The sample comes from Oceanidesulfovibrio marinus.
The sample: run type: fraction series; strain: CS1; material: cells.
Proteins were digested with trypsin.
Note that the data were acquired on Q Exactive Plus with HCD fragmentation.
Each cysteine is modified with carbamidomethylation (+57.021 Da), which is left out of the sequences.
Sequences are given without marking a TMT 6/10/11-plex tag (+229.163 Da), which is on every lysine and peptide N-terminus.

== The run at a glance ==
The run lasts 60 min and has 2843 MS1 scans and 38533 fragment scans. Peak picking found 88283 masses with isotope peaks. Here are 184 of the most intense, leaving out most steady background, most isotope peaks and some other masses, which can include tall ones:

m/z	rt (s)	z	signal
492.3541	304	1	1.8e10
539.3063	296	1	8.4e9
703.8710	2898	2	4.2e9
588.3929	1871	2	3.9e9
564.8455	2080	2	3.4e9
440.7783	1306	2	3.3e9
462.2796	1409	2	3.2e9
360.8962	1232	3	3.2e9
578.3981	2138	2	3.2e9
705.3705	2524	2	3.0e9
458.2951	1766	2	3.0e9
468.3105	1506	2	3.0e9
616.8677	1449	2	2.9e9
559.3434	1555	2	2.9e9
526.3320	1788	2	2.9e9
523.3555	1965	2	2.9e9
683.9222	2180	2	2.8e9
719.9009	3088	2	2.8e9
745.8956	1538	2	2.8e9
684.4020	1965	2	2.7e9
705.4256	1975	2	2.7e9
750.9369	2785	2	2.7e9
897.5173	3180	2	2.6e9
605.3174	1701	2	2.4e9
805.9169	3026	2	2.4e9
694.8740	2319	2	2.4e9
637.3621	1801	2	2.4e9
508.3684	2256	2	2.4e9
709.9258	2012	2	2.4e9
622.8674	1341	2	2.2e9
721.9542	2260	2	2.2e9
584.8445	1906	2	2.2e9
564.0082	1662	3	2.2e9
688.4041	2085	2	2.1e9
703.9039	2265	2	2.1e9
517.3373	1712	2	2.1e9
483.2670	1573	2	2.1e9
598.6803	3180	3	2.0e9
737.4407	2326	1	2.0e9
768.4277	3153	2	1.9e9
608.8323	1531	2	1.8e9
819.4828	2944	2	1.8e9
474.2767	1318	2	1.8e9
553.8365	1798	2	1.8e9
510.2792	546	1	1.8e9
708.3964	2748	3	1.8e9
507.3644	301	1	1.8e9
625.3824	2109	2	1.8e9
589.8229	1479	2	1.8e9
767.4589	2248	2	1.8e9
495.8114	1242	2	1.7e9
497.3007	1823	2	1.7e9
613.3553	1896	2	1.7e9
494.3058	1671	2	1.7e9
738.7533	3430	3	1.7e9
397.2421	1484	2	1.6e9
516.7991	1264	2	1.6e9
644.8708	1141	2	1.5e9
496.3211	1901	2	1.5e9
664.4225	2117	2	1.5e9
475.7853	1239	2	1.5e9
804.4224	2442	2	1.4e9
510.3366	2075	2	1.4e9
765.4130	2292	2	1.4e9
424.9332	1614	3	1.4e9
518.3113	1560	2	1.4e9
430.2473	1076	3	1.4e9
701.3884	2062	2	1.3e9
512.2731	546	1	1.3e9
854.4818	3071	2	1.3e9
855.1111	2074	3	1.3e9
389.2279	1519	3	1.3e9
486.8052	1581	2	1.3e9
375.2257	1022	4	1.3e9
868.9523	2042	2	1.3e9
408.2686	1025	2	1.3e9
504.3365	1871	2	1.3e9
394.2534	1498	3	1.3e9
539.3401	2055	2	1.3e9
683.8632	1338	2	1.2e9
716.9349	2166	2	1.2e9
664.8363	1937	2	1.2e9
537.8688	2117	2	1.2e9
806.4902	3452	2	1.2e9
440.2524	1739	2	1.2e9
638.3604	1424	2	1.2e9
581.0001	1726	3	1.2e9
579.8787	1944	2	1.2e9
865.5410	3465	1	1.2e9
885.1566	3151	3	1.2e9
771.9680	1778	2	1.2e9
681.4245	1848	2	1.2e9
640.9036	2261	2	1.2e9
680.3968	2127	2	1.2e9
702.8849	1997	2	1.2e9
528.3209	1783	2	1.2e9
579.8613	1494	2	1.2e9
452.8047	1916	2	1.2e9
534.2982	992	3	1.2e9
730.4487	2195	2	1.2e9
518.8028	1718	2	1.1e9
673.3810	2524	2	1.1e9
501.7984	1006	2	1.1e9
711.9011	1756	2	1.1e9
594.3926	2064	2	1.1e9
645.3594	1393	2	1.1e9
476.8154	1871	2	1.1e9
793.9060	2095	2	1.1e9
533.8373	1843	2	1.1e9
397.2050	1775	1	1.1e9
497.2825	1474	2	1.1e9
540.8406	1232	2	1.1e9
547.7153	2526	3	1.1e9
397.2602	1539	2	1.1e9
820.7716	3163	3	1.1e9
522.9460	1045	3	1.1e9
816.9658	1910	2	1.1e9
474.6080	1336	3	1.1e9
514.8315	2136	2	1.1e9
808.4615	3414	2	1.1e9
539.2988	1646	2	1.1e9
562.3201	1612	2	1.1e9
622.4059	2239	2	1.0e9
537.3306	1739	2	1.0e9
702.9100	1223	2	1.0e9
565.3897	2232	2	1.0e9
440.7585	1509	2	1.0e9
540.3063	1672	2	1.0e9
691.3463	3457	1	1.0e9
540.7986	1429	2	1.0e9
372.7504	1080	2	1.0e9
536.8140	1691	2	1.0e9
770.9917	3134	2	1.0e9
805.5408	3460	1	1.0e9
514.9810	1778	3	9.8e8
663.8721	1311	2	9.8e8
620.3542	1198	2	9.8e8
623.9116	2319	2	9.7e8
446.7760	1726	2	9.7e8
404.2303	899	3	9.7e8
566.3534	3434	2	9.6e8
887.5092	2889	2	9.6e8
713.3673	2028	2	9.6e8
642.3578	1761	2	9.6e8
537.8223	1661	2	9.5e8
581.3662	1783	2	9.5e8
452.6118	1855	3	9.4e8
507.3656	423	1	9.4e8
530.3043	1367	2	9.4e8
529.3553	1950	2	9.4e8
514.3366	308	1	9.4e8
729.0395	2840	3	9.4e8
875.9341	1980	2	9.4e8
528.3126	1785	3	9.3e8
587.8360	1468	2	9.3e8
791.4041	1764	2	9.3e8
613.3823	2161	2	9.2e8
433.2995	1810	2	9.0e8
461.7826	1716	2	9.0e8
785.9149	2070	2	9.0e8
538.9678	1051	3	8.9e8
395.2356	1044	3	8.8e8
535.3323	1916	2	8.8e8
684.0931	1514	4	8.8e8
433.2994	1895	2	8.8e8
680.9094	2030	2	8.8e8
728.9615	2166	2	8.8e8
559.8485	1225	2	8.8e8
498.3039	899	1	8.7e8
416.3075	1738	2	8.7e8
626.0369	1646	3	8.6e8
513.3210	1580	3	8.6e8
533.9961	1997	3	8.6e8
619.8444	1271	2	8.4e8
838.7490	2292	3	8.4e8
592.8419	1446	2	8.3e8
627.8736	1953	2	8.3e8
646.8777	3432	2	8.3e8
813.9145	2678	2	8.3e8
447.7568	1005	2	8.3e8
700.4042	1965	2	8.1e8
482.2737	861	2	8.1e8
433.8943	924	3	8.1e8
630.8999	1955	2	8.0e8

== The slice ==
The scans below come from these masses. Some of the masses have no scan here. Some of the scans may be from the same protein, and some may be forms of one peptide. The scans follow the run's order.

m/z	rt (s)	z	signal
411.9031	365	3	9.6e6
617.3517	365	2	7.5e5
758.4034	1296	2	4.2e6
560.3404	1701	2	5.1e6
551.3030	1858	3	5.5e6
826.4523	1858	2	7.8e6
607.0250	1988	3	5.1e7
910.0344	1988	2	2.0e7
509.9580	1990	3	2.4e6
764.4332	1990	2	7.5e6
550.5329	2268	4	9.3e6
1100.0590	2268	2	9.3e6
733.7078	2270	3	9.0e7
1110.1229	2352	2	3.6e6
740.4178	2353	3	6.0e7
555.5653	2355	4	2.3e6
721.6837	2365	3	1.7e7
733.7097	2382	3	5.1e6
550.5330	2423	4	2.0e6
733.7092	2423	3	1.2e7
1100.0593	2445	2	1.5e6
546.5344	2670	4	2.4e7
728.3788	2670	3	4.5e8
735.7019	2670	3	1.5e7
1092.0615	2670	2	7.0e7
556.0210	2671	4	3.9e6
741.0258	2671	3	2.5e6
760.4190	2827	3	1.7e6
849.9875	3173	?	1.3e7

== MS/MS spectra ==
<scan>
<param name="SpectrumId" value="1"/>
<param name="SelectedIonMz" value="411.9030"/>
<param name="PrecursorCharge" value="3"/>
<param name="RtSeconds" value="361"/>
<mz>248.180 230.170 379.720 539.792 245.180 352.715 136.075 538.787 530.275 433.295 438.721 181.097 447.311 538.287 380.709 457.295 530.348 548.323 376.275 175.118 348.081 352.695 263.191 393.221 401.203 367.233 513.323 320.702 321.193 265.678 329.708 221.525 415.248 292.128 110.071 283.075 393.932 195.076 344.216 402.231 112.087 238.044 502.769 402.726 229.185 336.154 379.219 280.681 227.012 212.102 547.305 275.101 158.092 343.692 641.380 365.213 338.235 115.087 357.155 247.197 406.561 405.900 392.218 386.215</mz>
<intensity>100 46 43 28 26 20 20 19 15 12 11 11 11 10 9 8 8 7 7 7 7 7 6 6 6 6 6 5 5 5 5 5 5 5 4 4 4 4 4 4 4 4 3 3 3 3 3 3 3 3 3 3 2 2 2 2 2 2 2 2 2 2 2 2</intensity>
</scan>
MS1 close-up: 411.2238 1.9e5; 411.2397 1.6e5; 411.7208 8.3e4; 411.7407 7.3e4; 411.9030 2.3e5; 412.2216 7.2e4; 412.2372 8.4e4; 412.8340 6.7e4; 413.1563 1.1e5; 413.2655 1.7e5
Rank 1: NADRDGK
Confidence: strong, 90%
What each peak is: 112.087 immonium R-NH3; 230.170 whole tag; 343.692 b4++; 344.216 b1; 352.715 y4++; 376.275 y1; 401.203 b5++; 405.900 precursor-H2O+++; 415.248 b2; 433.295 y2; 530.275 b3; 548.323 y3

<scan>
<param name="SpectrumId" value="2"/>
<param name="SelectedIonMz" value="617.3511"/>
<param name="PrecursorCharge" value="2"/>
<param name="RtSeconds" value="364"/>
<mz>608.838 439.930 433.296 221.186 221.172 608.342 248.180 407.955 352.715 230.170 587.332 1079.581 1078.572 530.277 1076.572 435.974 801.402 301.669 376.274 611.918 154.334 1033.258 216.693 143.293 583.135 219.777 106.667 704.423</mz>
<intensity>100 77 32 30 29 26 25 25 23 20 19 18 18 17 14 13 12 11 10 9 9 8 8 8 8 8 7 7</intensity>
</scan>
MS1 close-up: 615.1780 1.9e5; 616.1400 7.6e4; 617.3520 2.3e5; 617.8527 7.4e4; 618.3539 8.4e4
The same neutral mass as scan 1, in a different charge state and at about the same time. The peaks in common include scan 1's b3, y1, y2 and y4++.
Rank 1: NADRDGK
Confidence: strong, 90%
What each peak is: 230.170 whole tag; 352.715 y4++; 376.274 y1; 433.296 y2; 530.277 b3; 608.342 precursor-H2O++; 608.838 precursor-NH3++; 704.423 y4; 801.402 b5

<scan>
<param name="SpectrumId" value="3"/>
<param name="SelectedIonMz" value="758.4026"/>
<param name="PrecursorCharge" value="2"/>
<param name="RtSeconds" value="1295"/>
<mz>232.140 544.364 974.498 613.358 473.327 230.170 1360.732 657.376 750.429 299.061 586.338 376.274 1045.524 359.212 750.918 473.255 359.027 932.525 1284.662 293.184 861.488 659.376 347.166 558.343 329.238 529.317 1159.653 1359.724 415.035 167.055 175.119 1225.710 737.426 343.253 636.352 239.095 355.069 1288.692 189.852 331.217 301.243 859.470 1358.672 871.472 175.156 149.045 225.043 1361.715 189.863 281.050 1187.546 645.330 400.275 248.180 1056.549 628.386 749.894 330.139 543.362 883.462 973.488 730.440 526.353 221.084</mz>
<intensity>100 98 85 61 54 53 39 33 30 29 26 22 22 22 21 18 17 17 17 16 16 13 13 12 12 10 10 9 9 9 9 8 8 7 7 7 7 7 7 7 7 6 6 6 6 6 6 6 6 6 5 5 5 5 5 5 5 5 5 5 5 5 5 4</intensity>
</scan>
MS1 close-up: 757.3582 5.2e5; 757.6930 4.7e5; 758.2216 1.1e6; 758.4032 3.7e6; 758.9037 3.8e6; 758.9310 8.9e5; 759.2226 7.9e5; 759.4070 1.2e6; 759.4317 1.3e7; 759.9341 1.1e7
Rank 1: VAEVNEAGGIDGR
Confidence: very strong, 99%
What each peak is: 175.119 y1; 230.170 whole tag; 232.140 y2; 301.243 a1; 329.238 b1; 330.139 y3-NH3; 347.166 y3; 400.275 b2; 529.317 b3; 628.386 b4; 645.330 y7; 749.894 precursor-NH3++; 871.472 b6; 1056.549 b9; 1284.662 b11

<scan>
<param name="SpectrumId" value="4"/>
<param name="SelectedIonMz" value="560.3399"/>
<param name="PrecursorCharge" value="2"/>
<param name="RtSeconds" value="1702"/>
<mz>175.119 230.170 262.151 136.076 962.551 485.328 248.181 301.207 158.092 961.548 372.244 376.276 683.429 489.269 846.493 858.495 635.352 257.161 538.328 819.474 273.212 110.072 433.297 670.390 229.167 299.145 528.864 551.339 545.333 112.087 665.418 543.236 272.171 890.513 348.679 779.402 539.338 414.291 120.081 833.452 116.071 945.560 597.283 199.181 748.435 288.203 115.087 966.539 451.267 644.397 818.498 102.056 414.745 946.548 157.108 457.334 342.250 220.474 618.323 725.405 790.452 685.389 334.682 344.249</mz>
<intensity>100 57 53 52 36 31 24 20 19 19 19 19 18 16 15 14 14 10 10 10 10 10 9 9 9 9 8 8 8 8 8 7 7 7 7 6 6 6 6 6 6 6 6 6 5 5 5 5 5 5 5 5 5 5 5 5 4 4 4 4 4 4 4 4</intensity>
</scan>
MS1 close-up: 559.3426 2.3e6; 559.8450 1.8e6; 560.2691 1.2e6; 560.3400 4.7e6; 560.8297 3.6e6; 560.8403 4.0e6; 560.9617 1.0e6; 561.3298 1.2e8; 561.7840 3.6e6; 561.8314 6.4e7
Rank 1: AALPTYVR
Confidence: very strong, 99%
What each peak is: 112.087 immonium R-NH3; 136.076 immonium Y; 157.108 y1-H2O; 158.092 y1-NH3; 175.119 y1; 230.170 whole tag; 257.161 y2-NH3; 273.212 a1; 301.207 b1; 344.249 a2; 372.244 b2; 457.334 a3; 485.328 b3; 551.339 precursor-H2O++; 618.323 y5-NH3; 635.352 y5; 665.418 b5-H2O; 683.429 b5; 748.435 y6; 818.498 a6; 819.474 y7; 846.493 b6; 945.560 b7

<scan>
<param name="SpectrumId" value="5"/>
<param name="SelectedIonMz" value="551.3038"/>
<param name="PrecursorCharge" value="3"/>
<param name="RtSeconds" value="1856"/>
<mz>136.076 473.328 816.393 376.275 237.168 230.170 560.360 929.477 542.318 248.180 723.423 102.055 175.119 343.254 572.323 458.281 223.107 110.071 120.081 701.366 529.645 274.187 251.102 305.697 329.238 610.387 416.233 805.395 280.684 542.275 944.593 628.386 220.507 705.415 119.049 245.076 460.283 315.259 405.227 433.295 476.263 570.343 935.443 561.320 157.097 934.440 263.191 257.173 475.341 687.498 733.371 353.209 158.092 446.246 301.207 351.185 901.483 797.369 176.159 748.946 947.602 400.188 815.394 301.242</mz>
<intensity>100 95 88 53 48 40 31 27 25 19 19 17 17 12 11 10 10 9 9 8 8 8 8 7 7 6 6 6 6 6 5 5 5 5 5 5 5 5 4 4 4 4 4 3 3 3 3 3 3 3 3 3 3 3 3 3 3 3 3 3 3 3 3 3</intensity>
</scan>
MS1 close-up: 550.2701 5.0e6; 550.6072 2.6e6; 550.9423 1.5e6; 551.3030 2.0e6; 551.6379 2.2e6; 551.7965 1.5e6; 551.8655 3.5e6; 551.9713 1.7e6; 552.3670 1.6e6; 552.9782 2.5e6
Rank 1: IDNEDIYSPK
Confidence: very strong, 99%
What each peak is: 102.055 immonium E; 136.076 immonium Y; 223.107 int. YS-CO; 230.170 whole tag; 237.168 y2++; 245.076 int. ED; 251.102 int. YS; 280.684 y3++; 315.259 a1; 343.254 b1; 353.209 y4-H2O++; 376.275 y1; 458.281 b2; 473.328 y2; 560.360 y3; 572.323 b3; 701.366 b4; 705.415 y4-H2O; 723.423 y4; 816.393 b5; 901.483 a6; 929.477 b6

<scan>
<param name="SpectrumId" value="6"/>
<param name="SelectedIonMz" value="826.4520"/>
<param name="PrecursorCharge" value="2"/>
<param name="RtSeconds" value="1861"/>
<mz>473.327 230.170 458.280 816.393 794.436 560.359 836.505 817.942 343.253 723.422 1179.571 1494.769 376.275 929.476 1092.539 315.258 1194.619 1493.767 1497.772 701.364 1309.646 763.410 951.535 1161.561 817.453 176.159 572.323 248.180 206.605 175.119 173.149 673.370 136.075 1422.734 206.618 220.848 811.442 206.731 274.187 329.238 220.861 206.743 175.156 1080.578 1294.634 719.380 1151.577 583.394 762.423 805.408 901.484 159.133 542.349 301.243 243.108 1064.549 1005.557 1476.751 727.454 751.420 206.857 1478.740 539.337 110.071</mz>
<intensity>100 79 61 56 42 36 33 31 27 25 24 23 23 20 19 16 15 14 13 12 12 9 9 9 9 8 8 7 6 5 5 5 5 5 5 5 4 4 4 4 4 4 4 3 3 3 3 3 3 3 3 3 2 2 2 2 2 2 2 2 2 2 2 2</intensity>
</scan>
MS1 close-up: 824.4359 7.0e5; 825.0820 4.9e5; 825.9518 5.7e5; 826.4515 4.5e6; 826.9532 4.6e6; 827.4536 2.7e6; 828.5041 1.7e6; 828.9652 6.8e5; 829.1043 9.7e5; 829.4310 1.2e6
Same neutral mass as scan 5, at another charge and at about the same time. The peaks in common include that scan's b3, b4, b5, b6, y1, y2, y3 and y4.
Rank 1: IDNEDIYSPK
Confidence: very strong, 99%
What each peak is: 136.075 immonium Y; 230.170 whole tag; 315.258 a1; 343.253 b1; 376.275 y1; 458.280 b2; 473.327 y2; 542.349 y3-H2O; 560.359 y3; 572.323 b3; 673.370 a4; 701.364 b4; 723.422 y4; 816.393 b5; 817.942 precursor-NH3++; 836.505 y5; 901.484 a6; 929.476 b6; 951.535 y6; 1064.549 a7; 1080.578 y7; 1092.539 b7; 1151.577 a8; 1161.561 b8-H2O; 1179.571 b8; 1194.619 y8; 1309.646 y9

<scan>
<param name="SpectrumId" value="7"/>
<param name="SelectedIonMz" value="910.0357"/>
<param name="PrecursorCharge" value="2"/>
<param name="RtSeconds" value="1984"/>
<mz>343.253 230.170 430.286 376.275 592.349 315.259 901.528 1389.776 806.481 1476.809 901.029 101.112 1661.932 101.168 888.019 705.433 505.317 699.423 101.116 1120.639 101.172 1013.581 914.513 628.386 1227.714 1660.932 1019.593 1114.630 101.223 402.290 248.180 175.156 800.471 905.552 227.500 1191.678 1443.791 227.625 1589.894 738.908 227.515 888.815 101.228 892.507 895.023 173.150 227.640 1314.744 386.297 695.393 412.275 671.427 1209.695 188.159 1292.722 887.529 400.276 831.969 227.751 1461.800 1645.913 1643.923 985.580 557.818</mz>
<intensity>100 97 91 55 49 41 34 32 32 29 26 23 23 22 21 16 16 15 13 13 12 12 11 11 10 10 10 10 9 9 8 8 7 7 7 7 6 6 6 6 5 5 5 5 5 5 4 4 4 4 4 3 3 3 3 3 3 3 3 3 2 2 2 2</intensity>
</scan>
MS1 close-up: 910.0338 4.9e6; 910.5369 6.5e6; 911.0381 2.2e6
Rank 1: ISPTATNVTISEK
Confidence: very strong, 99%
What each peak is: 230.170 whole tag; 315.259 a1; 343.253 b1; 376.275 y1; 402.290 a2; 412.275 b2-H2O; 430.286 b2; 505.317 y2; 592.349 y3; 628.386 b4; 671.427 a5; 695.393 y11++; 699.423 b5; 705.433 y4; 738.908 y12++; 800.471 b6; 806.481 y5; 901.029 precursor-H2O++; 901.528 precursor-H2O++ 13C; 905.552 y6; 914.513 b7; 985.580 a8; 1013.581 b8; 1019.593 y7; 1114.630 b9; 1120.639 y8; 1191.678 y9; 1209.695 b10-H2O; 1227.714 b10; 1292.722 y10; 1314.744 b11; 1389.776 y11; 1443.791 b12; 1476.809 y12

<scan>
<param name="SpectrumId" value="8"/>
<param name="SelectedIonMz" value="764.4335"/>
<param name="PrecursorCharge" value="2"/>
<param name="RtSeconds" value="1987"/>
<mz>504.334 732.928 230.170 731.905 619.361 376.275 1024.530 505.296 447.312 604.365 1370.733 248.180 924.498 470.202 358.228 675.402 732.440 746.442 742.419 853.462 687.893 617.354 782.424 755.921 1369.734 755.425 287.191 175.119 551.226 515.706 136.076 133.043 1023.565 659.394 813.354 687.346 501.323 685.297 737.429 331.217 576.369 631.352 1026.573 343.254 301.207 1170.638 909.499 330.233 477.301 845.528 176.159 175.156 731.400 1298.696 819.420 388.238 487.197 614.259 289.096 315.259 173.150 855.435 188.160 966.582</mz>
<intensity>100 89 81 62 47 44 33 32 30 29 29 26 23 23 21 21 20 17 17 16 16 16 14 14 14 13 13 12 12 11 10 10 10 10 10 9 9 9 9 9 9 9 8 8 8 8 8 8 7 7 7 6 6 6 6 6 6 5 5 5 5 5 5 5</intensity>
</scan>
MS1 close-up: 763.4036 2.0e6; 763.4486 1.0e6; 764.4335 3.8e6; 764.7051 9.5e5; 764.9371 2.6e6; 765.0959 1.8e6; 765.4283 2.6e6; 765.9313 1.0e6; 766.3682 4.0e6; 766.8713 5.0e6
Rank 1: GAFVAAYDGAK
Confidence: very strong, 99%
What each peak is: 136.076 immonium Y; 230.170 whole tag; 287.191 b1; 330.233 a2; 358.228 b2; 376.275 y1; 447.312 y2; 477.301 a3; 504.334 y3; 505.296 b3; 576.369 a4; 604.365 b4; 619.361 y4; 675.402 b5; 746.442 b6; 755.425 precursor-H2O++; 755.921 precursor-NH3++; 782.424 y5; 853.462 y6; 909.499 b7; 924.498 y7; 1023.565 y8; 1024.530 b8; 1170.638 y9

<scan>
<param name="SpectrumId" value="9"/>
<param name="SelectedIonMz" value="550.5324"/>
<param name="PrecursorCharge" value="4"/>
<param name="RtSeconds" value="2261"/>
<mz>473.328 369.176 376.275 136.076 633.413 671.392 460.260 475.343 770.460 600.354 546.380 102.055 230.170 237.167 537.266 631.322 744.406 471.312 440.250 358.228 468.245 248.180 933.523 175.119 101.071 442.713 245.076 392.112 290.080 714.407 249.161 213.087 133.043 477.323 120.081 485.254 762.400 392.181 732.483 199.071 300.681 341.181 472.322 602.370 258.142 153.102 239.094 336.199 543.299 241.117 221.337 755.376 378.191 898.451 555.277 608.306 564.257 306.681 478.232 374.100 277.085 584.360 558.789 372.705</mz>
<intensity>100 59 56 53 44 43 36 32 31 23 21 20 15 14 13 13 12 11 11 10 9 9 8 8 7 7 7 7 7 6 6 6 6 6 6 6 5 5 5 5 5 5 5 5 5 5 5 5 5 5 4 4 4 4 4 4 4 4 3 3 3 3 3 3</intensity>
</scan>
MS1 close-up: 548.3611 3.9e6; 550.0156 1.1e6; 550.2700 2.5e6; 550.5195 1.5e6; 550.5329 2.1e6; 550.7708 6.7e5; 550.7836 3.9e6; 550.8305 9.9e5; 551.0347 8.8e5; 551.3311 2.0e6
Rank 1: QIEAVYLDEM[Oxidation]CEPK
Confidence: very strong, 99%
What each peak is: 101.071 immonium Q; 102.055 immonium E; 133.043 immonium C(cam); 136.076 immonium Y; 230.170 whole tag; 237.167 y2++; 245.076 int. DE; 277.085 int. EM[Oxidation]; 290.080 int. CE; 358.228 b1; 374.100 int. DEM[Oxidation]-H2O; 376.275 y1; 392.112 int. DEM[Oxidation]; 392.181 int. YLD; 471.312 b2; 473.328 y2; 584.360 y3-H2O; 600.354 b3; 602.370 y3; 671.392 b4; 762.400 y4; 770.460 b5; 933.523 b6

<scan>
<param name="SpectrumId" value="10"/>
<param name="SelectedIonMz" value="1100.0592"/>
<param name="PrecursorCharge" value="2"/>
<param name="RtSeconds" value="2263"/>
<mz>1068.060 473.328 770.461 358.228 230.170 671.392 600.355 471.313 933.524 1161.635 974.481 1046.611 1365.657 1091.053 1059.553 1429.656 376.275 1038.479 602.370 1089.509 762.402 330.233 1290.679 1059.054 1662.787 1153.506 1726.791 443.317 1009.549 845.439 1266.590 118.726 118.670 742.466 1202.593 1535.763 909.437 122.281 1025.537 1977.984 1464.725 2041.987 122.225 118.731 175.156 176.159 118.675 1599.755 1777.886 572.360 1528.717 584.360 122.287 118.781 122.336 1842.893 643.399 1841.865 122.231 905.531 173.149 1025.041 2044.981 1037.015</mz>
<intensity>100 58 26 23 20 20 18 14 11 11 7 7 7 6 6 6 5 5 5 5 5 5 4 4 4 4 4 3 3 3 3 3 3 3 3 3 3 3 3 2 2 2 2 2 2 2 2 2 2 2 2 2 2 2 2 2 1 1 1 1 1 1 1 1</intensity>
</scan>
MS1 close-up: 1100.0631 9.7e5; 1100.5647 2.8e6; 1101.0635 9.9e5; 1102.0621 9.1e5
The same neutral mass as scan 9, in a different charge state and at about the same time. Shared peaks include scan 9's b3, b4, b5, b6, y1, y2, y3 and y4.
Rank 1: QIEAVYLDEM[Oxidation]CEPK
Confidence: very strong, 99%
What each peak is: 230.170 whole tag; 330.233 a1; 358.228 b1; 376.275 y1; 443.317 a2; 471.313 b2; 473.328 y2; 572.360 a3; 584.360 y3-H2O; 600.355 b3; 602.370 y3; 643.399 a4; 671.392 b4; 742.466 a5; 762.402 y4; 770.461 b5; 845.439 y5-CH4SO; 905.531 a6; 909.437 y5; 933.524 b6; 974.481 y6-CH4SO; 1038.479 y6; 1046.611 b7; 1068.060 precursor-CH4SO++; 1089.509 y7-CH4SO; 1091.053 precursor-H2O++; 1153.506 y7; 1161.635 b8; 1202.593 y8-CH4SO; 1266.590 y8; 1290.679 b9; 1365.657 y9-CH4SO; 1429.656 y9; 1464.725 y10-CH4SO; 1528.717 y10; 1535.763 y11-CH4SO; 1599.755 y11; 1662.787 b12-CH4SO; 1726.791 b12; 1777.886 y13-CH4SO

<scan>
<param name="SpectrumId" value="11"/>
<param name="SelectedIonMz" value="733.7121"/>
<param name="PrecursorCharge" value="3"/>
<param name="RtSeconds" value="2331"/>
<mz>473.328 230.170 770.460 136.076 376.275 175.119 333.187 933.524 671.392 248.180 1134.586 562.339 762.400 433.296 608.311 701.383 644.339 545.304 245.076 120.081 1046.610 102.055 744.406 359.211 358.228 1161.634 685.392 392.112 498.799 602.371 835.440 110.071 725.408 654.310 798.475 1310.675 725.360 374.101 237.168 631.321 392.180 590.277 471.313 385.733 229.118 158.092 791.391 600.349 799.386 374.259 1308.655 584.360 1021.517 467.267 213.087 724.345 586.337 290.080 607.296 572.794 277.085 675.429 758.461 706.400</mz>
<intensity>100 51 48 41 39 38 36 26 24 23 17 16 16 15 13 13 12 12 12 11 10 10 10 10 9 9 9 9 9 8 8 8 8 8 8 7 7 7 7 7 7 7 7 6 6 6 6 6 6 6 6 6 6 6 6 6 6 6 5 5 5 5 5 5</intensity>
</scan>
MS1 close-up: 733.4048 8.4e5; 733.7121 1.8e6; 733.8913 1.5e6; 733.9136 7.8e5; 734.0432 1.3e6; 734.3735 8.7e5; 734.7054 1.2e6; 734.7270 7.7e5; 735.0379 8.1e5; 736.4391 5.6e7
Same neutral mass as scan 10, at another charge. Shared peaks include scan 10's b5, b6, b7, b8, y1, y2, y3 and y4.
Rank 1: QIEAVYLDEM[Oxidation]CEPK
Confidence: very strong, 99%
What each peak is: 102.055 immonium E; 136.076 immonium Y; 229.118 int. LD; 230.170 whole tag; 237.168 y2++; 245.076 int. DE; 277.085 int. EM[Oxidation]; 290.080 int. CE; 358.228 b1; 374.101 int. DEM[Oxidation]-H2O; 376.275 y1; 392.112 int. DEM[Oxidation]; 392.180 int. YLD; 471.313 b2; 473.328 y2; 584.360 y3-H2O; 600.349 b3; 602.371 y3; 671.392 b4; 762.400 y4; 770.460 b5; 933.524 b6; 1046.610 b7; 1161.634 b8
Apparently also in the isolation window: EFSLEIADGTR (2+), giving 175.119 y1; 333.187 y3; 706.400 b4; 835.440 b5; 1134.586 b8

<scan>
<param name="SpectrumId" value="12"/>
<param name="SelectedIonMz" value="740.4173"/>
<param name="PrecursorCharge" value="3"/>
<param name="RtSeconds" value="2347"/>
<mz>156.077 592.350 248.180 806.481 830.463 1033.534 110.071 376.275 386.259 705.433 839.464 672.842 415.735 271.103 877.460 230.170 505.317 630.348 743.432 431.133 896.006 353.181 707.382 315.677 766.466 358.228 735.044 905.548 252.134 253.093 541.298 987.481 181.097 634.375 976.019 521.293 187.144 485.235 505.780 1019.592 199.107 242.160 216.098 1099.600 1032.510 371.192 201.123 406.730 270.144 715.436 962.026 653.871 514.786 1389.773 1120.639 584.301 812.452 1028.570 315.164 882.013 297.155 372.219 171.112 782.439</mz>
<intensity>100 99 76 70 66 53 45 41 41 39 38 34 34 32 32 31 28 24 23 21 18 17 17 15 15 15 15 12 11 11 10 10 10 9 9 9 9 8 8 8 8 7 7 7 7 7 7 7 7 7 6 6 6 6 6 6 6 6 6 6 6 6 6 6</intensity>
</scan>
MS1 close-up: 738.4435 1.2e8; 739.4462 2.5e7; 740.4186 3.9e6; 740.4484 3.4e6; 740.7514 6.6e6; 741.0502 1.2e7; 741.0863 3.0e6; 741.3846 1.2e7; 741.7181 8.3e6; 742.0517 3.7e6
Against scan 7, the neutral mass is about 400.17 Da heavier. The peaks in common include that scan's y2, y3, y4, y5, y6, y7, y8 and y11. Moved by the same mass: scan 7's b1 to 743.432 (b5 here), b2 to 830.463 (b6 here), b4 to 1028.570 (b8 here), b5 to 1099.600 (b9 here).
Rank 1: GVPM[Oxidation]ISPTATNVTISEK
Confidence: very strong, 99%
What each peak is: 230.170 whole tag; 252.134 int. PTA-H2O; 270.144 int. PTA; 297.155 int. TNV-H2O; 315.164 int. TNV; 371.192 int. PTAT; 376.275 y1; 386.259 b2; 485.235 int. PTATN; 505.317 y2; 584.301 int. PTATNV; 592.350 y3; 630.348 b4; 705.433 y4; 715.436 a5; 743.432 b5; 766.466 b6-CH4SO; 806.481 y5; 812.452 b6-H2O; 830.463 b6; 905.548 y6; 1019.592 y7; 1028.570 b8; 1099.600 b9; 1120.639 y8; 1389.773 y11

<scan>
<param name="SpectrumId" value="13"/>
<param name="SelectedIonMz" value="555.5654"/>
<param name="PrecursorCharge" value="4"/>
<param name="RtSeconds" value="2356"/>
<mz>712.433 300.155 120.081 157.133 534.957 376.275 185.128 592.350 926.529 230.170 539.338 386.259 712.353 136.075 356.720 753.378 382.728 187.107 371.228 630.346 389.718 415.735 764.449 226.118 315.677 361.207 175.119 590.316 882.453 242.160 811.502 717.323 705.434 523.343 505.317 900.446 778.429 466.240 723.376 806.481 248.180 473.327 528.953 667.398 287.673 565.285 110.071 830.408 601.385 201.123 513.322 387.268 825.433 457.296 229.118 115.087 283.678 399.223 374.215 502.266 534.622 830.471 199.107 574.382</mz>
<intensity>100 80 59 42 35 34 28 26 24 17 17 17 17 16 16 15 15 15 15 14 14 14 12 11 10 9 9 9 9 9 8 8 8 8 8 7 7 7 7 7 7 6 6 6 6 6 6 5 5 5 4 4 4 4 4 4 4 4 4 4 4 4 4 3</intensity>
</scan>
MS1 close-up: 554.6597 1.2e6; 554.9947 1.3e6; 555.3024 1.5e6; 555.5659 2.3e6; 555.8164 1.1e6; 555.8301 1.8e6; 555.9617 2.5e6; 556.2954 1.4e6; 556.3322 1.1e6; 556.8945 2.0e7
The same neutral mass as scan 12, in a different charge state and at about the same time. The peaks in common include that scan's b2, b4, b6, y1, y2, y3, y4 and y5.
Rank 1: GVPM[Oxidation]ISPTATNVTISEK
Confidence: strong, 90%
What each peak is: 230.170 whole tag; 287.673 y3-H2O++; 376.275 y1; 386.259 b2; 505.317 y2; 592.350 y3; 630.346 b4; 705.434 y4; 806.481 y5; 830.471 b6

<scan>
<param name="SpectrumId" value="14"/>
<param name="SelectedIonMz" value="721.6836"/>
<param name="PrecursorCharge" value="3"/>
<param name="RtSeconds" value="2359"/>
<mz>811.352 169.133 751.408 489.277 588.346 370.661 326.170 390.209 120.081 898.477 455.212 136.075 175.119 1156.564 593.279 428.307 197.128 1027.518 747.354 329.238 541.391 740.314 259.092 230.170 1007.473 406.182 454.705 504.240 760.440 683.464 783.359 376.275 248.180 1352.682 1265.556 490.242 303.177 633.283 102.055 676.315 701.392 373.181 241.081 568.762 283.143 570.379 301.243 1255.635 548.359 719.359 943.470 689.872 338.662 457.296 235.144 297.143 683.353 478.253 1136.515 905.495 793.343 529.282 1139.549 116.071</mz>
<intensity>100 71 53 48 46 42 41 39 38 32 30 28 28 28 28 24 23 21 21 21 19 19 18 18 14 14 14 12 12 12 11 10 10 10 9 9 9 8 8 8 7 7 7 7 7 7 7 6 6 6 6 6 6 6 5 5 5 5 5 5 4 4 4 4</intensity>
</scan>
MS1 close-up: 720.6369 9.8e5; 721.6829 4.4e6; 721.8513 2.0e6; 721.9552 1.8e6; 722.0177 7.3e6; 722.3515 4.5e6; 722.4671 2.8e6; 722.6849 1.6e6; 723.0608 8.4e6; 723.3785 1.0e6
Rank 1: unidentified
Part of the spectrum fits: GGIIIPDTAK (2+), giving 376.275 y1; 457.296 b3; 548.359 y3; 570.379 b4; 683.464 b5; 760.440 y5

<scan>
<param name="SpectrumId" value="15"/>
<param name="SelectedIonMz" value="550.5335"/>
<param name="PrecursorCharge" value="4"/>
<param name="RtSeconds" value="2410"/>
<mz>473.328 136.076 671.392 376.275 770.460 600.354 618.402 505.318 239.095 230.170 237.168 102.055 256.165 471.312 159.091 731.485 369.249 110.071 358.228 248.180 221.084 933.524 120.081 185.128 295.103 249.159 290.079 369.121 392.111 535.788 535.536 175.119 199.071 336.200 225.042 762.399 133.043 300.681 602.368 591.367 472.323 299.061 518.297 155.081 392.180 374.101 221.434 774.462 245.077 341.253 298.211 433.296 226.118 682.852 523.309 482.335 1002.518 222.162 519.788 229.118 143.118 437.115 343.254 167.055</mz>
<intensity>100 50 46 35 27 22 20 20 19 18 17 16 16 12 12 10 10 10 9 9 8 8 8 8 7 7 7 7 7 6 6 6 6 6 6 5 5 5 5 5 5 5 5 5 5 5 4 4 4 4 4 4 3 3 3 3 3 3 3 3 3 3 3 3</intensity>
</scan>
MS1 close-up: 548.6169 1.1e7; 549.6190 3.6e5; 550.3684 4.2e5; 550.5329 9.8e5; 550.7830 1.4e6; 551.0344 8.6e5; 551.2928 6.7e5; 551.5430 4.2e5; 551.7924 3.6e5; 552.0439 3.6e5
Same neutral mass as scan 10, in a different charge state, but 2 min later. The peaks in common include that scan's b3, b4, b5, b6, y1, y2, y3 and y4.
Rank 1: QIEAVYLDEM[Oxidation]CEPK
Confidence: very strong, 99%
What each peak is: 102.055 immonium E; 133.043 immonium C(cam); 136.076 immonium Y; 229.118 int. LD; 230.170 whole tag; 237.168 y2++; 245.077 int. DE; 290.079 int. CE; 358.228 b1; 374.101 int. DEM[Oxidation]-H2O; 376.275 y1; 392.111 int. DEM[Oxidation]; 392.180 int. YLD; 437.115 int. EM[Oxidation]C; 471.312 b2; 473.328 y2; 600.354 b3; 602.368 y3; 671.392 b4; 762.399 y4; 770.460 b5; 933.524 b6

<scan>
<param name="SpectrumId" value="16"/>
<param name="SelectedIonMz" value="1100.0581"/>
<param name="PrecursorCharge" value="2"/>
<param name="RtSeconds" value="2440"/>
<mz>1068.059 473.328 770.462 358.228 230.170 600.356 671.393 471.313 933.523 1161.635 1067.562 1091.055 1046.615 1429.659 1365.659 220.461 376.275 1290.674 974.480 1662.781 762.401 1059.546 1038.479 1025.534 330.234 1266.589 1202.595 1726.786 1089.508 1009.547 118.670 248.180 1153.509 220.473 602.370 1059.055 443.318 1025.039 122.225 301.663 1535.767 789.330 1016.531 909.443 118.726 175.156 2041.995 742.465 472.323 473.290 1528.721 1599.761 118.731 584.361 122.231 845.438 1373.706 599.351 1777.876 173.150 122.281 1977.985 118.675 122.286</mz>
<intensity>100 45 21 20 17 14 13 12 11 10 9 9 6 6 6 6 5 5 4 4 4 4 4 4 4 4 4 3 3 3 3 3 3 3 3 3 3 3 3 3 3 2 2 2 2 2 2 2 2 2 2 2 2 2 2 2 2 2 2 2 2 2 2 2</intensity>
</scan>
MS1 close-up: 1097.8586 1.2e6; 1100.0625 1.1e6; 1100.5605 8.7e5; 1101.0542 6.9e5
The same neutral mass as scan 9, at another charge, but 3 min later. Shared peaks include scan 9's b3, b4, b5, b6, y1, y2, y3 and y4.
Rank 1: QIEAVYLDEM[Oxidation]CEPK
Confidence: very strong, 99%
What each peak is: 230.170 whole tag; 330.234 a1; 358.228 b1; 376.275 y1; 443.318 a2; 471.313 b2; 473.328 y2; 584.361 y3-H2O; 600.356 b3; 602.370 y3; 671.393 b4; 742.465 a5; 762.401 y4; 770.462 b5; 845.438 y5-CH4SO; 909.443 y5; 933.523 b6; 974.480 y6-CH4SO; 1038.479 y6; 1046.615 b7; 1068.059 precursor-CH4SO++; 1089.508 y7-CH4SO; 1091.055 precursor-H2O++; 1153.509 y7; 1161.635 b8; 1202.595 y8-CH4SO; 1266.589 y8; 1290.674 b9; 1365.659 y9-CH4SO; 1373.706 b10-CH4SO; 1429.659 y9; 1528.721 y10; 1535.767 y11-CH4SO; 1599.761 y11; 1662.781 b12-CH4SO; 1726.786 b12

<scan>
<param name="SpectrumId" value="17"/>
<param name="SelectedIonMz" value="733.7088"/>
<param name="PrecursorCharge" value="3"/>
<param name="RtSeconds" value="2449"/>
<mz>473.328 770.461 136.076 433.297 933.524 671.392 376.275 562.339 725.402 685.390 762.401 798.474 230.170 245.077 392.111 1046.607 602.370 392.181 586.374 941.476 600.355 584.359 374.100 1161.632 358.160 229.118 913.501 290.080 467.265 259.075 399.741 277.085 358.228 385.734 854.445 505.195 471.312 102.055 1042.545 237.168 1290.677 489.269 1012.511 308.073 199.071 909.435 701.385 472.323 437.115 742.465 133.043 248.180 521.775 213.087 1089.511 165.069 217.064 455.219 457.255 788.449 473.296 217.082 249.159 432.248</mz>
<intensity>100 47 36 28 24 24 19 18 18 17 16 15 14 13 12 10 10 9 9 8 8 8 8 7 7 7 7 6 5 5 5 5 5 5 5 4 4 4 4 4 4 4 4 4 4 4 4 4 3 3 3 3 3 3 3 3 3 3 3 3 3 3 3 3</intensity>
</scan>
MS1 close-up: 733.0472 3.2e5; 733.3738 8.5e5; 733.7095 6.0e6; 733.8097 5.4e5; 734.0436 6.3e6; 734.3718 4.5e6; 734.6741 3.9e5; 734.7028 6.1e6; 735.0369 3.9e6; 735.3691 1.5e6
Same neutral mass as scan 15, at another charge. Shared peaks include scan 15's b4, b5, b6, y1, y2, y2++, y3 and y4.
Rank 1: QIEAVYLDEM[Oxidation]CEPK
Confidence: very strong, 99%
What each peak is: 102.055 immonium E; 133.043 immonium C(cam); 136.076 immonium Y; 217.082 int. DE-CO; 229.118 int. LD; 230.170 whole tag; 237.168 y2++; 245.077 int. DE; 259.075 int. EM[Oxidation]-H2O; 277.085 int. EM[Oxidation]; 290.080 int. CE; 308.073 int. M[Oxidation]C; 358.160 int. LDE; 358.228 b1; 374.100 int. DEM[Oxidation]-H2O; 376.275 y1; 392.111 int. DEM[Oxidation]; 392.181 int. YLD; 437.115 int. EM[Oxidation]C; 455.219 y5++; 471.312 b2; 473.328 y2; 505.195 int. LDEM[Oxidation]; 584.359 y3-H2O; 600.355 b3; 602.370 y3; 671.392 b4; 742.465 a5; 762.401 y4; 770.461 b5; 909.435 y5; 933.524 b6; 1046.607 b7; 1089.511 y7-CH4SO; 1161.632 b8; 1290.677 b9

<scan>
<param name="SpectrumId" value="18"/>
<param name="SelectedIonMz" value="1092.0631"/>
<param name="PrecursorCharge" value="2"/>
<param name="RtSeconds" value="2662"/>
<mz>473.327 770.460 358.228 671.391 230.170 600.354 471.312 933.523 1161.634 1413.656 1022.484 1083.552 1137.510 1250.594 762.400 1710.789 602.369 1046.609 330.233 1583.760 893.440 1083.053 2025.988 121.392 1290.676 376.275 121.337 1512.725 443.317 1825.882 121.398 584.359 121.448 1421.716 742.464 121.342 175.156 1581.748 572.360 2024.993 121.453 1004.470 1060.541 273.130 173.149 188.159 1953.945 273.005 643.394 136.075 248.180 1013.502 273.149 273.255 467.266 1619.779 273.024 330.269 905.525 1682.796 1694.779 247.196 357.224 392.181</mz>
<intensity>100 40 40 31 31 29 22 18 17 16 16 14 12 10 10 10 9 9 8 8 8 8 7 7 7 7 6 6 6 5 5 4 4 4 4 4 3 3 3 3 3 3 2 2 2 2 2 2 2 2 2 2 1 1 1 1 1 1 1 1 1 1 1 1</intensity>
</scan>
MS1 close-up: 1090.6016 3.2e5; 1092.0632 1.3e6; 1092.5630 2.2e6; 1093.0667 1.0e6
Against scan 9, this peptide measures about 15.99 Da lighter. The peaks in common include that scan's b3, b4, b5, b6, y1, y2, y3 and y4.
Rank 1: QIEAVYLDEMCEPK
Confidence: very strong, 99%
What each peak is: 136.075 immonium Y; 230.170 whole tag; 330.233 a1; 358.228 b1; 376.275 y1; 392.181 int. YLD; 443.317 a2; 471.312 b2; 473.327 y2; 572.360 a3; 584.359 y3-H2O; 600.354 b3; 602.369 y3; 643.394 a4; 671.391 b4; 742.464 a5; 762.400 y4; 770.460 b5; 893.440 y5; 905.525 a6; 933.523 b6; 1004.470 y6-H2O; 1022.484 y6; 1046.609 b7; 1083.053 precursor-H2O++; 1083.552 precursor-NH3++; 1137.510 y7; 1161.634 b8; 1250.594 y8; 1290.676 b9; 1413.656 y9; 1421.716 b10; 1512.725 y10; 1581.748 b11; 1583.760 y11; 1682.796 a12; 1694.779 y12-H2O; 1710.789 b12; 1825.882 y13

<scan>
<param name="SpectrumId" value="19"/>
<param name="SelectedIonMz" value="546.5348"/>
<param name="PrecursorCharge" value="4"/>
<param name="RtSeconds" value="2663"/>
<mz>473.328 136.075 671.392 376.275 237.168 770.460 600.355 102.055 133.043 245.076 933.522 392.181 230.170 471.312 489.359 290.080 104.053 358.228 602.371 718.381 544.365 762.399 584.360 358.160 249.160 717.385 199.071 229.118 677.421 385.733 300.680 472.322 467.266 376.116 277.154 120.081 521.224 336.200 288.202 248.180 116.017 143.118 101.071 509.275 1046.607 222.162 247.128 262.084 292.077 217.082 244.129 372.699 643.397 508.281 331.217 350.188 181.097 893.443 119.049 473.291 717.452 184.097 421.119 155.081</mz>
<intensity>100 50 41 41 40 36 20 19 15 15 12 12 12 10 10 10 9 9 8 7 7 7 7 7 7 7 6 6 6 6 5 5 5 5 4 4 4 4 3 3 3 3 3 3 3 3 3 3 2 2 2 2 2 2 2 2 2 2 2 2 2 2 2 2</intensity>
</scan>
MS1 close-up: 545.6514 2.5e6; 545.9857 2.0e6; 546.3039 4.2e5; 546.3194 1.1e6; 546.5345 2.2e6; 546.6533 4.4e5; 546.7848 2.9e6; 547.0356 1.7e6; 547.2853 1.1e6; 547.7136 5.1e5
The same neutral mass as scan 18, at another charge and at about the same time. Recurring here: scan 18's b5, b6, b7, y1, y2, y3, y4 and y5.
Rank 1: QIEAVYLDEMCEPK
Confidence: very strong, 99%
What each peak is: 101.071 immonium Q; 102.055 immonium E; 104.053 immonium M; 133.043 immonium C(cam); 136.075 immonium Y; 217.082 int. DE-CO; 229.118 int. LD; 230.170 whole tag; 237.168 y2++; 245.076 int. DE; 249.160 int. YL-CO; 262.084 int. CE-CO; 277.154 int. YL; 290.080 int. CE; 292.077 int. MC; 358.160 int. LDE; 358.228 b1; 372.699 y4-H2O++; 376.116 int. DEM; 376.275 y1; 392.181 int. YLD; 421.119 int. EMC; 471.312 b2; 473.328 y2; 521.224 int. YLDE; 584.360 y3-H2O; 600.355 b3; 602.371 y3; 643.397 a4; 671.392 b4; 762.399 y4; 770.460 b5; 893.443 y5; 933.522 b6; 1046.607 b7

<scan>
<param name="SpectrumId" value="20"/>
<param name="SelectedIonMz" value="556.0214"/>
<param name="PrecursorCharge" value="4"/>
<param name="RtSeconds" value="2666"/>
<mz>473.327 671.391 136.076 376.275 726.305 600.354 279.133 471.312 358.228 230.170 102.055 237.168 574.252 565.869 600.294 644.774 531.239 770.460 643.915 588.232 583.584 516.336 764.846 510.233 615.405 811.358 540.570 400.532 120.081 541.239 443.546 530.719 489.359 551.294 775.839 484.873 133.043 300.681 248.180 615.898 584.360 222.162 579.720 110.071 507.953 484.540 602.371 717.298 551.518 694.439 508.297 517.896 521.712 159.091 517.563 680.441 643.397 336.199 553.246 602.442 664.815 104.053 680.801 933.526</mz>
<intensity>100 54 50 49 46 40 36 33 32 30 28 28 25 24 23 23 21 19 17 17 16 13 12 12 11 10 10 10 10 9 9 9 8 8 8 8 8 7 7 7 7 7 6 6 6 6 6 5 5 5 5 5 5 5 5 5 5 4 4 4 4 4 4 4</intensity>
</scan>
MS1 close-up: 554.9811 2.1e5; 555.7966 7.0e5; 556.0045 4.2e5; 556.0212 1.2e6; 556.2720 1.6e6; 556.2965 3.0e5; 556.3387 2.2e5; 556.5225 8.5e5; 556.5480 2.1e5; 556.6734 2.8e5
Against scan 18, the neutral mass is about 37.94 Da heavier. Shared peaks include that scan's b2, b3, b4, b5, b6, y1, y2 and y3.
Rank 1: QIEAVYLDEMCEPK with a calcium ion in place of two protons (+37.947 Da); the site is not settled
Confidence: strong, 90%
What each peak is: 102.055 immonium E; 104.053 immonium M; 133.043 immonium C(cam); 136.076 immonium Y; 230.170 whole tag; 237.168 y2++; 358.228 b1; 376.275 y1; 471.312 b2; 473.327 y2; 551.518 precursor-H2O++++; 579.720 y7-NH3++; 584.360 y3-H2O; 588.232 y7++; 600.354 b3; 602.371 y3; 643.397 a4; 644.774 y8++; 671.391 b4; 717.298 y9-H2O++; 726.305 y9++; 770.460 b5; 775.839 y10++; 811.358 y11++; 933.526 b6

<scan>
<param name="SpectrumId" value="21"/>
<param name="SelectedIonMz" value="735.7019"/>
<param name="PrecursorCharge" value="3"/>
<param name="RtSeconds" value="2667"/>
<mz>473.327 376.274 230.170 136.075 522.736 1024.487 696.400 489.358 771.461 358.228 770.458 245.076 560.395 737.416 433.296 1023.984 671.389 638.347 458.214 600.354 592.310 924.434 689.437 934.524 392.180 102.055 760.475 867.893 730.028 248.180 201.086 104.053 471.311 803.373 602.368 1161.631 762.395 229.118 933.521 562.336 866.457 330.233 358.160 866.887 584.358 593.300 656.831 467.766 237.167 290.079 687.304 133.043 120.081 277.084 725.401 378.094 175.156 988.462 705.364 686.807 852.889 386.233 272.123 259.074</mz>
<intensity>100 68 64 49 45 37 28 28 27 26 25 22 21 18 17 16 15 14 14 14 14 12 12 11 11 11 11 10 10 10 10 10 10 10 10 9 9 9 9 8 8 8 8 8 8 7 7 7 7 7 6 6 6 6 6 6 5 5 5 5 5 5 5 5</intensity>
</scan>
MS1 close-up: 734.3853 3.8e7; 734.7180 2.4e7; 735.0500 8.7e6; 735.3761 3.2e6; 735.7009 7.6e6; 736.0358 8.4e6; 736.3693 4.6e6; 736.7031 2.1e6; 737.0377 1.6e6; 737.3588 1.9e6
Relative to scan 18, the neutral mass is about 21.97 Da heavier. Shared peaks include scan 18's b4, b5, b6, b8, y1, y2, y3 and y4.
Rank 1: QIEAVYLDEMCEPK, carrying a sodium ion in place of a proton (+21.982 Da) at an undetermined site
Confidence: strong, 90%
What each peak is: 102.055 immonium E; 104.053 immonium M; 133.043 immonium C(cam); 136.075 immonium Y; 201.086 int. EA; 229.118 int. LD; 230.170 whole tag; 237.167 y2++; 290.079 int. CE; 330.233 a1; 358.228 b1; 376.274 y1; 392.180 int. YLD; 471.311 b2; 473.327 y2; 522.736 y6++; 584.358 y3-H2O; 600.354 b3; 602.368 y3; 671.389 b4; 730.028 precursor-NH3+++; 762.395 y4; 770.458 b5; 803.373 y11++; 867.893 y12++; 924.434 y13++; 933.521 b6; 1161.631 b8

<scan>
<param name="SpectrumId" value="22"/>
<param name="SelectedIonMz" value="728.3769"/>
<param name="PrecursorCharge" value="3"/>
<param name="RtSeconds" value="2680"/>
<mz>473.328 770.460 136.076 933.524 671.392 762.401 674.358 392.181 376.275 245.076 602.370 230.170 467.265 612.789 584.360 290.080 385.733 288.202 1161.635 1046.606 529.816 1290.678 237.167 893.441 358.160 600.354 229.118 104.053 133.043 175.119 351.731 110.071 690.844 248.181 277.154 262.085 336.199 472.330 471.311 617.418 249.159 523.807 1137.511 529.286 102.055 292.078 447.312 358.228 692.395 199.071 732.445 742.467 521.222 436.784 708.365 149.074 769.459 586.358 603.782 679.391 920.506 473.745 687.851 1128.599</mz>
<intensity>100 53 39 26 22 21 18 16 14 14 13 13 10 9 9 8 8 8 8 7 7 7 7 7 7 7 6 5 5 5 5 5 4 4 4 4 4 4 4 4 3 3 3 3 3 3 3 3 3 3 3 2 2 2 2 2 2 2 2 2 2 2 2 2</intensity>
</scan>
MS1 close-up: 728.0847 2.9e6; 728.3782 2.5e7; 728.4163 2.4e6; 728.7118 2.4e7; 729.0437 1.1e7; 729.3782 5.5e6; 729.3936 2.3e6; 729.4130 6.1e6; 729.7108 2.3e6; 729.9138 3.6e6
The same neutral mass as scan 19, in a different charge state and at about the same time. Recurring here: scan 19's b6, b7, y1, y2, y2++, y3, y4 and y5.
Rank 1: QIEAVYLDEMCEPK
Confidence: very strong, 99%
What each peak is: 102.055 immonium E; 104.053 immonium M; 133.043 immonium C(cam); 136.076 immonium Y; 229.118 int. LD; 230.170 whole tag; 237.167 y2++; 245.076 int. DE; 249.159 int. YL-CO; 262.085 int. CE-CO; 277.154 int. YL; 290.080 int. CE; 292.078 int. MC; 358.160 int. LDE; 358.228 b1; 376.275 y1; 392.181 int. YLD; 471.311 b2; 473.328 y2; 521.222 int. YLDE; 584.360 y3-H2O; 600.354 b3; 602.370 y3; 671.392 b4; 742.467 a5; 762.401 y4; 770.460 b5; 893.441 y5; 933.524 b6; 1046.606 b7; 1137.511 y7; 1161.635 b8; 1290.678 b9

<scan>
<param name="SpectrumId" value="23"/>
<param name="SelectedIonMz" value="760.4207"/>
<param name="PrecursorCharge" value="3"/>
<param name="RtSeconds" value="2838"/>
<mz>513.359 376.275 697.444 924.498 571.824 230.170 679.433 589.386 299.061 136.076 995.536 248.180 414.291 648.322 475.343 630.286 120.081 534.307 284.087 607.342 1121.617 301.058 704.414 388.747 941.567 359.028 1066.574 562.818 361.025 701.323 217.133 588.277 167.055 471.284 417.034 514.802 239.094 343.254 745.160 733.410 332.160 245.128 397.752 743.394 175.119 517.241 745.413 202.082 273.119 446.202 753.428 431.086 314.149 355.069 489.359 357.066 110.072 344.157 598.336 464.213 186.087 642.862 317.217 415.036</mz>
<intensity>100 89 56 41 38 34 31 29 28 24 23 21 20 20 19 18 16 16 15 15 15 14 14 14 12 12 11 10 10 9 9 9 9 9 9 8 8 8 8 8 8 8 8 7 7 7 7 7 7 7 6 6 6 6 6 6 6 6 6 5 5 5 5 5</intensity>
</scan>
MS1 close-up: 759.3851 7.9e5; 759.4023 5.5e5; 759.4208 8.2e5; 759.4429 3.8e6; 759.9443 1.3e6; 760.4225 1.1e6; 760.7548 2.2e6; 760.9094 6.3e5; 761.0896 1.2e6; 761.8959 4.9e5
Rank 1: IAVPSPFSGGAAAYGDNVK
Confidence: very strong, 99%
What each peak is: 120.081 immonium F; 136.076 immonium Y; 186.087 int. GGA; 202.082 int. SGG; 217.133 int. PF-CO; 230.170 whole tag; 245.128 int. PF; 273.119 int. SGGA; 314.149 int. SPF-H2O; 332.160 int. SPF; 343.254 b1; 376.275 y1; 414.291 b2; 446.202 int. PFSGG; 475.343 y2; 513.359 b3; 517.241 int. PFSGGA; 589.386 y3; 679.433 b5-H2O; 697.444 b5; 704.414 y4; 924.498 y6; 941.567 b7; 995.536 y7; 1066.574 y8

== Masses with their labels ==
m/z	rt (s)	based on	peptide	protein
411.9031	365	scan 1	NADRDGK	Branched-chain amino acid ABC transporter substrate-binding protein (A0ABX6NFS6)
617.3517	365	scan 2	NADRDGK	Branched-chain amino acid ABC transporter substrate-binding protein (A0ABX6NFS6)
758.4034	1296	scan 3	VAEVNEAGGIDGR	Branched-chain amino acid ABC transporter substrate-binding protein (A0ABX6NFS6)
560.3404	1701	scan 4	AALPTYVR	Branched-chain amino acid ABC transporter substrate-binding protein (A0ABX6NFS6)
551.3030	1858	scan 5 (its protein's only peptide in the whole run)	IDNEDIYSPK	Phosphate ABC transporter ATP-binding protein (A0A6P1ZG51) (rests on one peptide)
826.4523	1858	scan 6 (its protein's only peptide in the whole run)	IDNEDIYSPK	Phosphate ABC transporter ATP-binding protein (A0A6P1ZG51) (rests on one peptide)
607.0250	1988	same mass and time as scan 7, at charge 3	ISPTATNVTISEK	Branched-chain amino acid ABC transporter substrate-binding protein (A0ABX6NFS6)
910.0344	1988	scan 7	ISPTATNVTISEK	Branched-chain amino acid ABC transporter substrate-binding protein (A0ABX6NFS6)
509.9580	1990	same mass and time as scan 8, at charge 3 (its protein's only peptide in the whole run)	GAFVAAYDGAK	Efflux RND transporter permease subunit (A0ABX6NFZ6) (rests on one peptide)
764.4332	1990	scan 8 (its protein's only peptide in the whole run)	GAFVAAYDGAK	Efflux RND transporter permease subunit (A0ABX6NFZ6) (rests on one peptide)
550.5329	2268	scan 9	QIEAVYLDEM[Oxidation]CEPK	Branched-chain amino acid ABC transporter substrate-binding protein (A0ABX6NFS6)
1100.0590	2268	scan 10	QIEAVYLDEM[Oxidation]CEPK	Branched-chain amino acid ABC transporter substrate-binding protein (A0ABX6NFS6)
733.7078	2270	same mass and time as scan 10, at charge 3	QIEAVYLDEM[Oxidation]CEPK	Branched-chain amino acid ABC transporter substrate-binding protein (A0ABX6NFS6)
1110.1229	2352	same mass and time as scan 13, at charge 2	GVPM[Oxidation]ISPTATNVTISEK	Branched-chain amino acid ABC transporter substrate-binding protein (A0ABX6NFS6)
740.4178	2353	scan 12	GVPM[Oxidation]ISPTATNVTISEK	Branched-chain amino acid ABC transporter substrate-binding protein (A0ABX6NFS6)
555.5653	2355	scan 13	GVPM[Oxidation]ISPTATNVTISEK	Branched-chain amino acid ABC transporter substrate-binding protein (A0ABX6NFS6)
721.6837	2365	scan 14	not assigned	-
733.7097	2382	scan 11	QIEAVYLDEM[Oxidation]CEPK	Branched-chain amino acid ABC transporter substrate-binding protein (A0ABX6NFS6)
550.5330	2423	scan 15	QIEAVYLDEM[Oxidation]CEPK	Branched-chain amino acid ABC transporter substrate-binding protein (A0ABX6NFS6)
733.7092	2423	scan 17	QIEAVYLDEM[Oxidation]CEPK	Branched-chain amino acid ABC transporter substrate-binding protein (A0ABX6NFS6)
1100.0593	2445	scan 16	QIEAVYLDEM[Oxidation]CEPK	Branched-chain amino acid ABC transporter substrate-binding protein (A0ABX6NFS6)
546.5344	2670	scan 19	QIEAVYLDEMCEPK	Branched-chain amino acid ABC transporter substrate-binding protein (A0ABX6NFS6)
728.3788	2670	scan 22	QIEAVYLDEMCEPK	Branched-chain amino acid ABC transporter substrate-binding protein (A0ABX6NFS6)
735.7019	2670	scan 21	QIEAVYLDEMCEPK plus a sodium ion in place of a proton (+21.982 Da), site not determined	Branched-chain amino acid ABC transporter substrate-binding protein (A0ABX6NFS6)
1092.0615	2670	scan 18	QIEAVYLDEMCEPK	Branched-chain amino acid ABC transporter substrate-binding protein (A0ABX6NFS6)
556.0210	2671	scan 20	QIEAVYLDEMCEPK with a calcium ion in place of two protons (+37.947 Da); the site is not settled	Branched-chain amino acid ABC transporter substrate-binding protein (A0ABX6NFS6)
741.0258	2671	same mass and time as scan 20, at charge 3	QIEAVYLDEMCEPK with a calcium ion in place of two protons (+37.947 Da) (unlocalised)	Branched-chain amino acid ABC transporter substrate-binding protein (A0ABX6NFS6)
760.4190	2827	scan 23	IAVPSPFSGGAAAYGDNVK	Branched-chain amino acid ABC transporter substrate-binding protein (A0ABX6NFS6)
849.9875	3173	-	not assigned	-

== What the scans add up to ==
- Scans 1, 2, 3, 4, 7, 9, 10, 11, 12, 13, 15, 16, 17, 18, 19, 20, 21, 22 and 23: 7 peptides of Branched-chain amino acid ABC transporter substrate-binding protein (E8L03_05720, A0ABX6NFS6). These scans cover residues 29-47, 54-80, 109-116 and 118-141 of its 383 residues.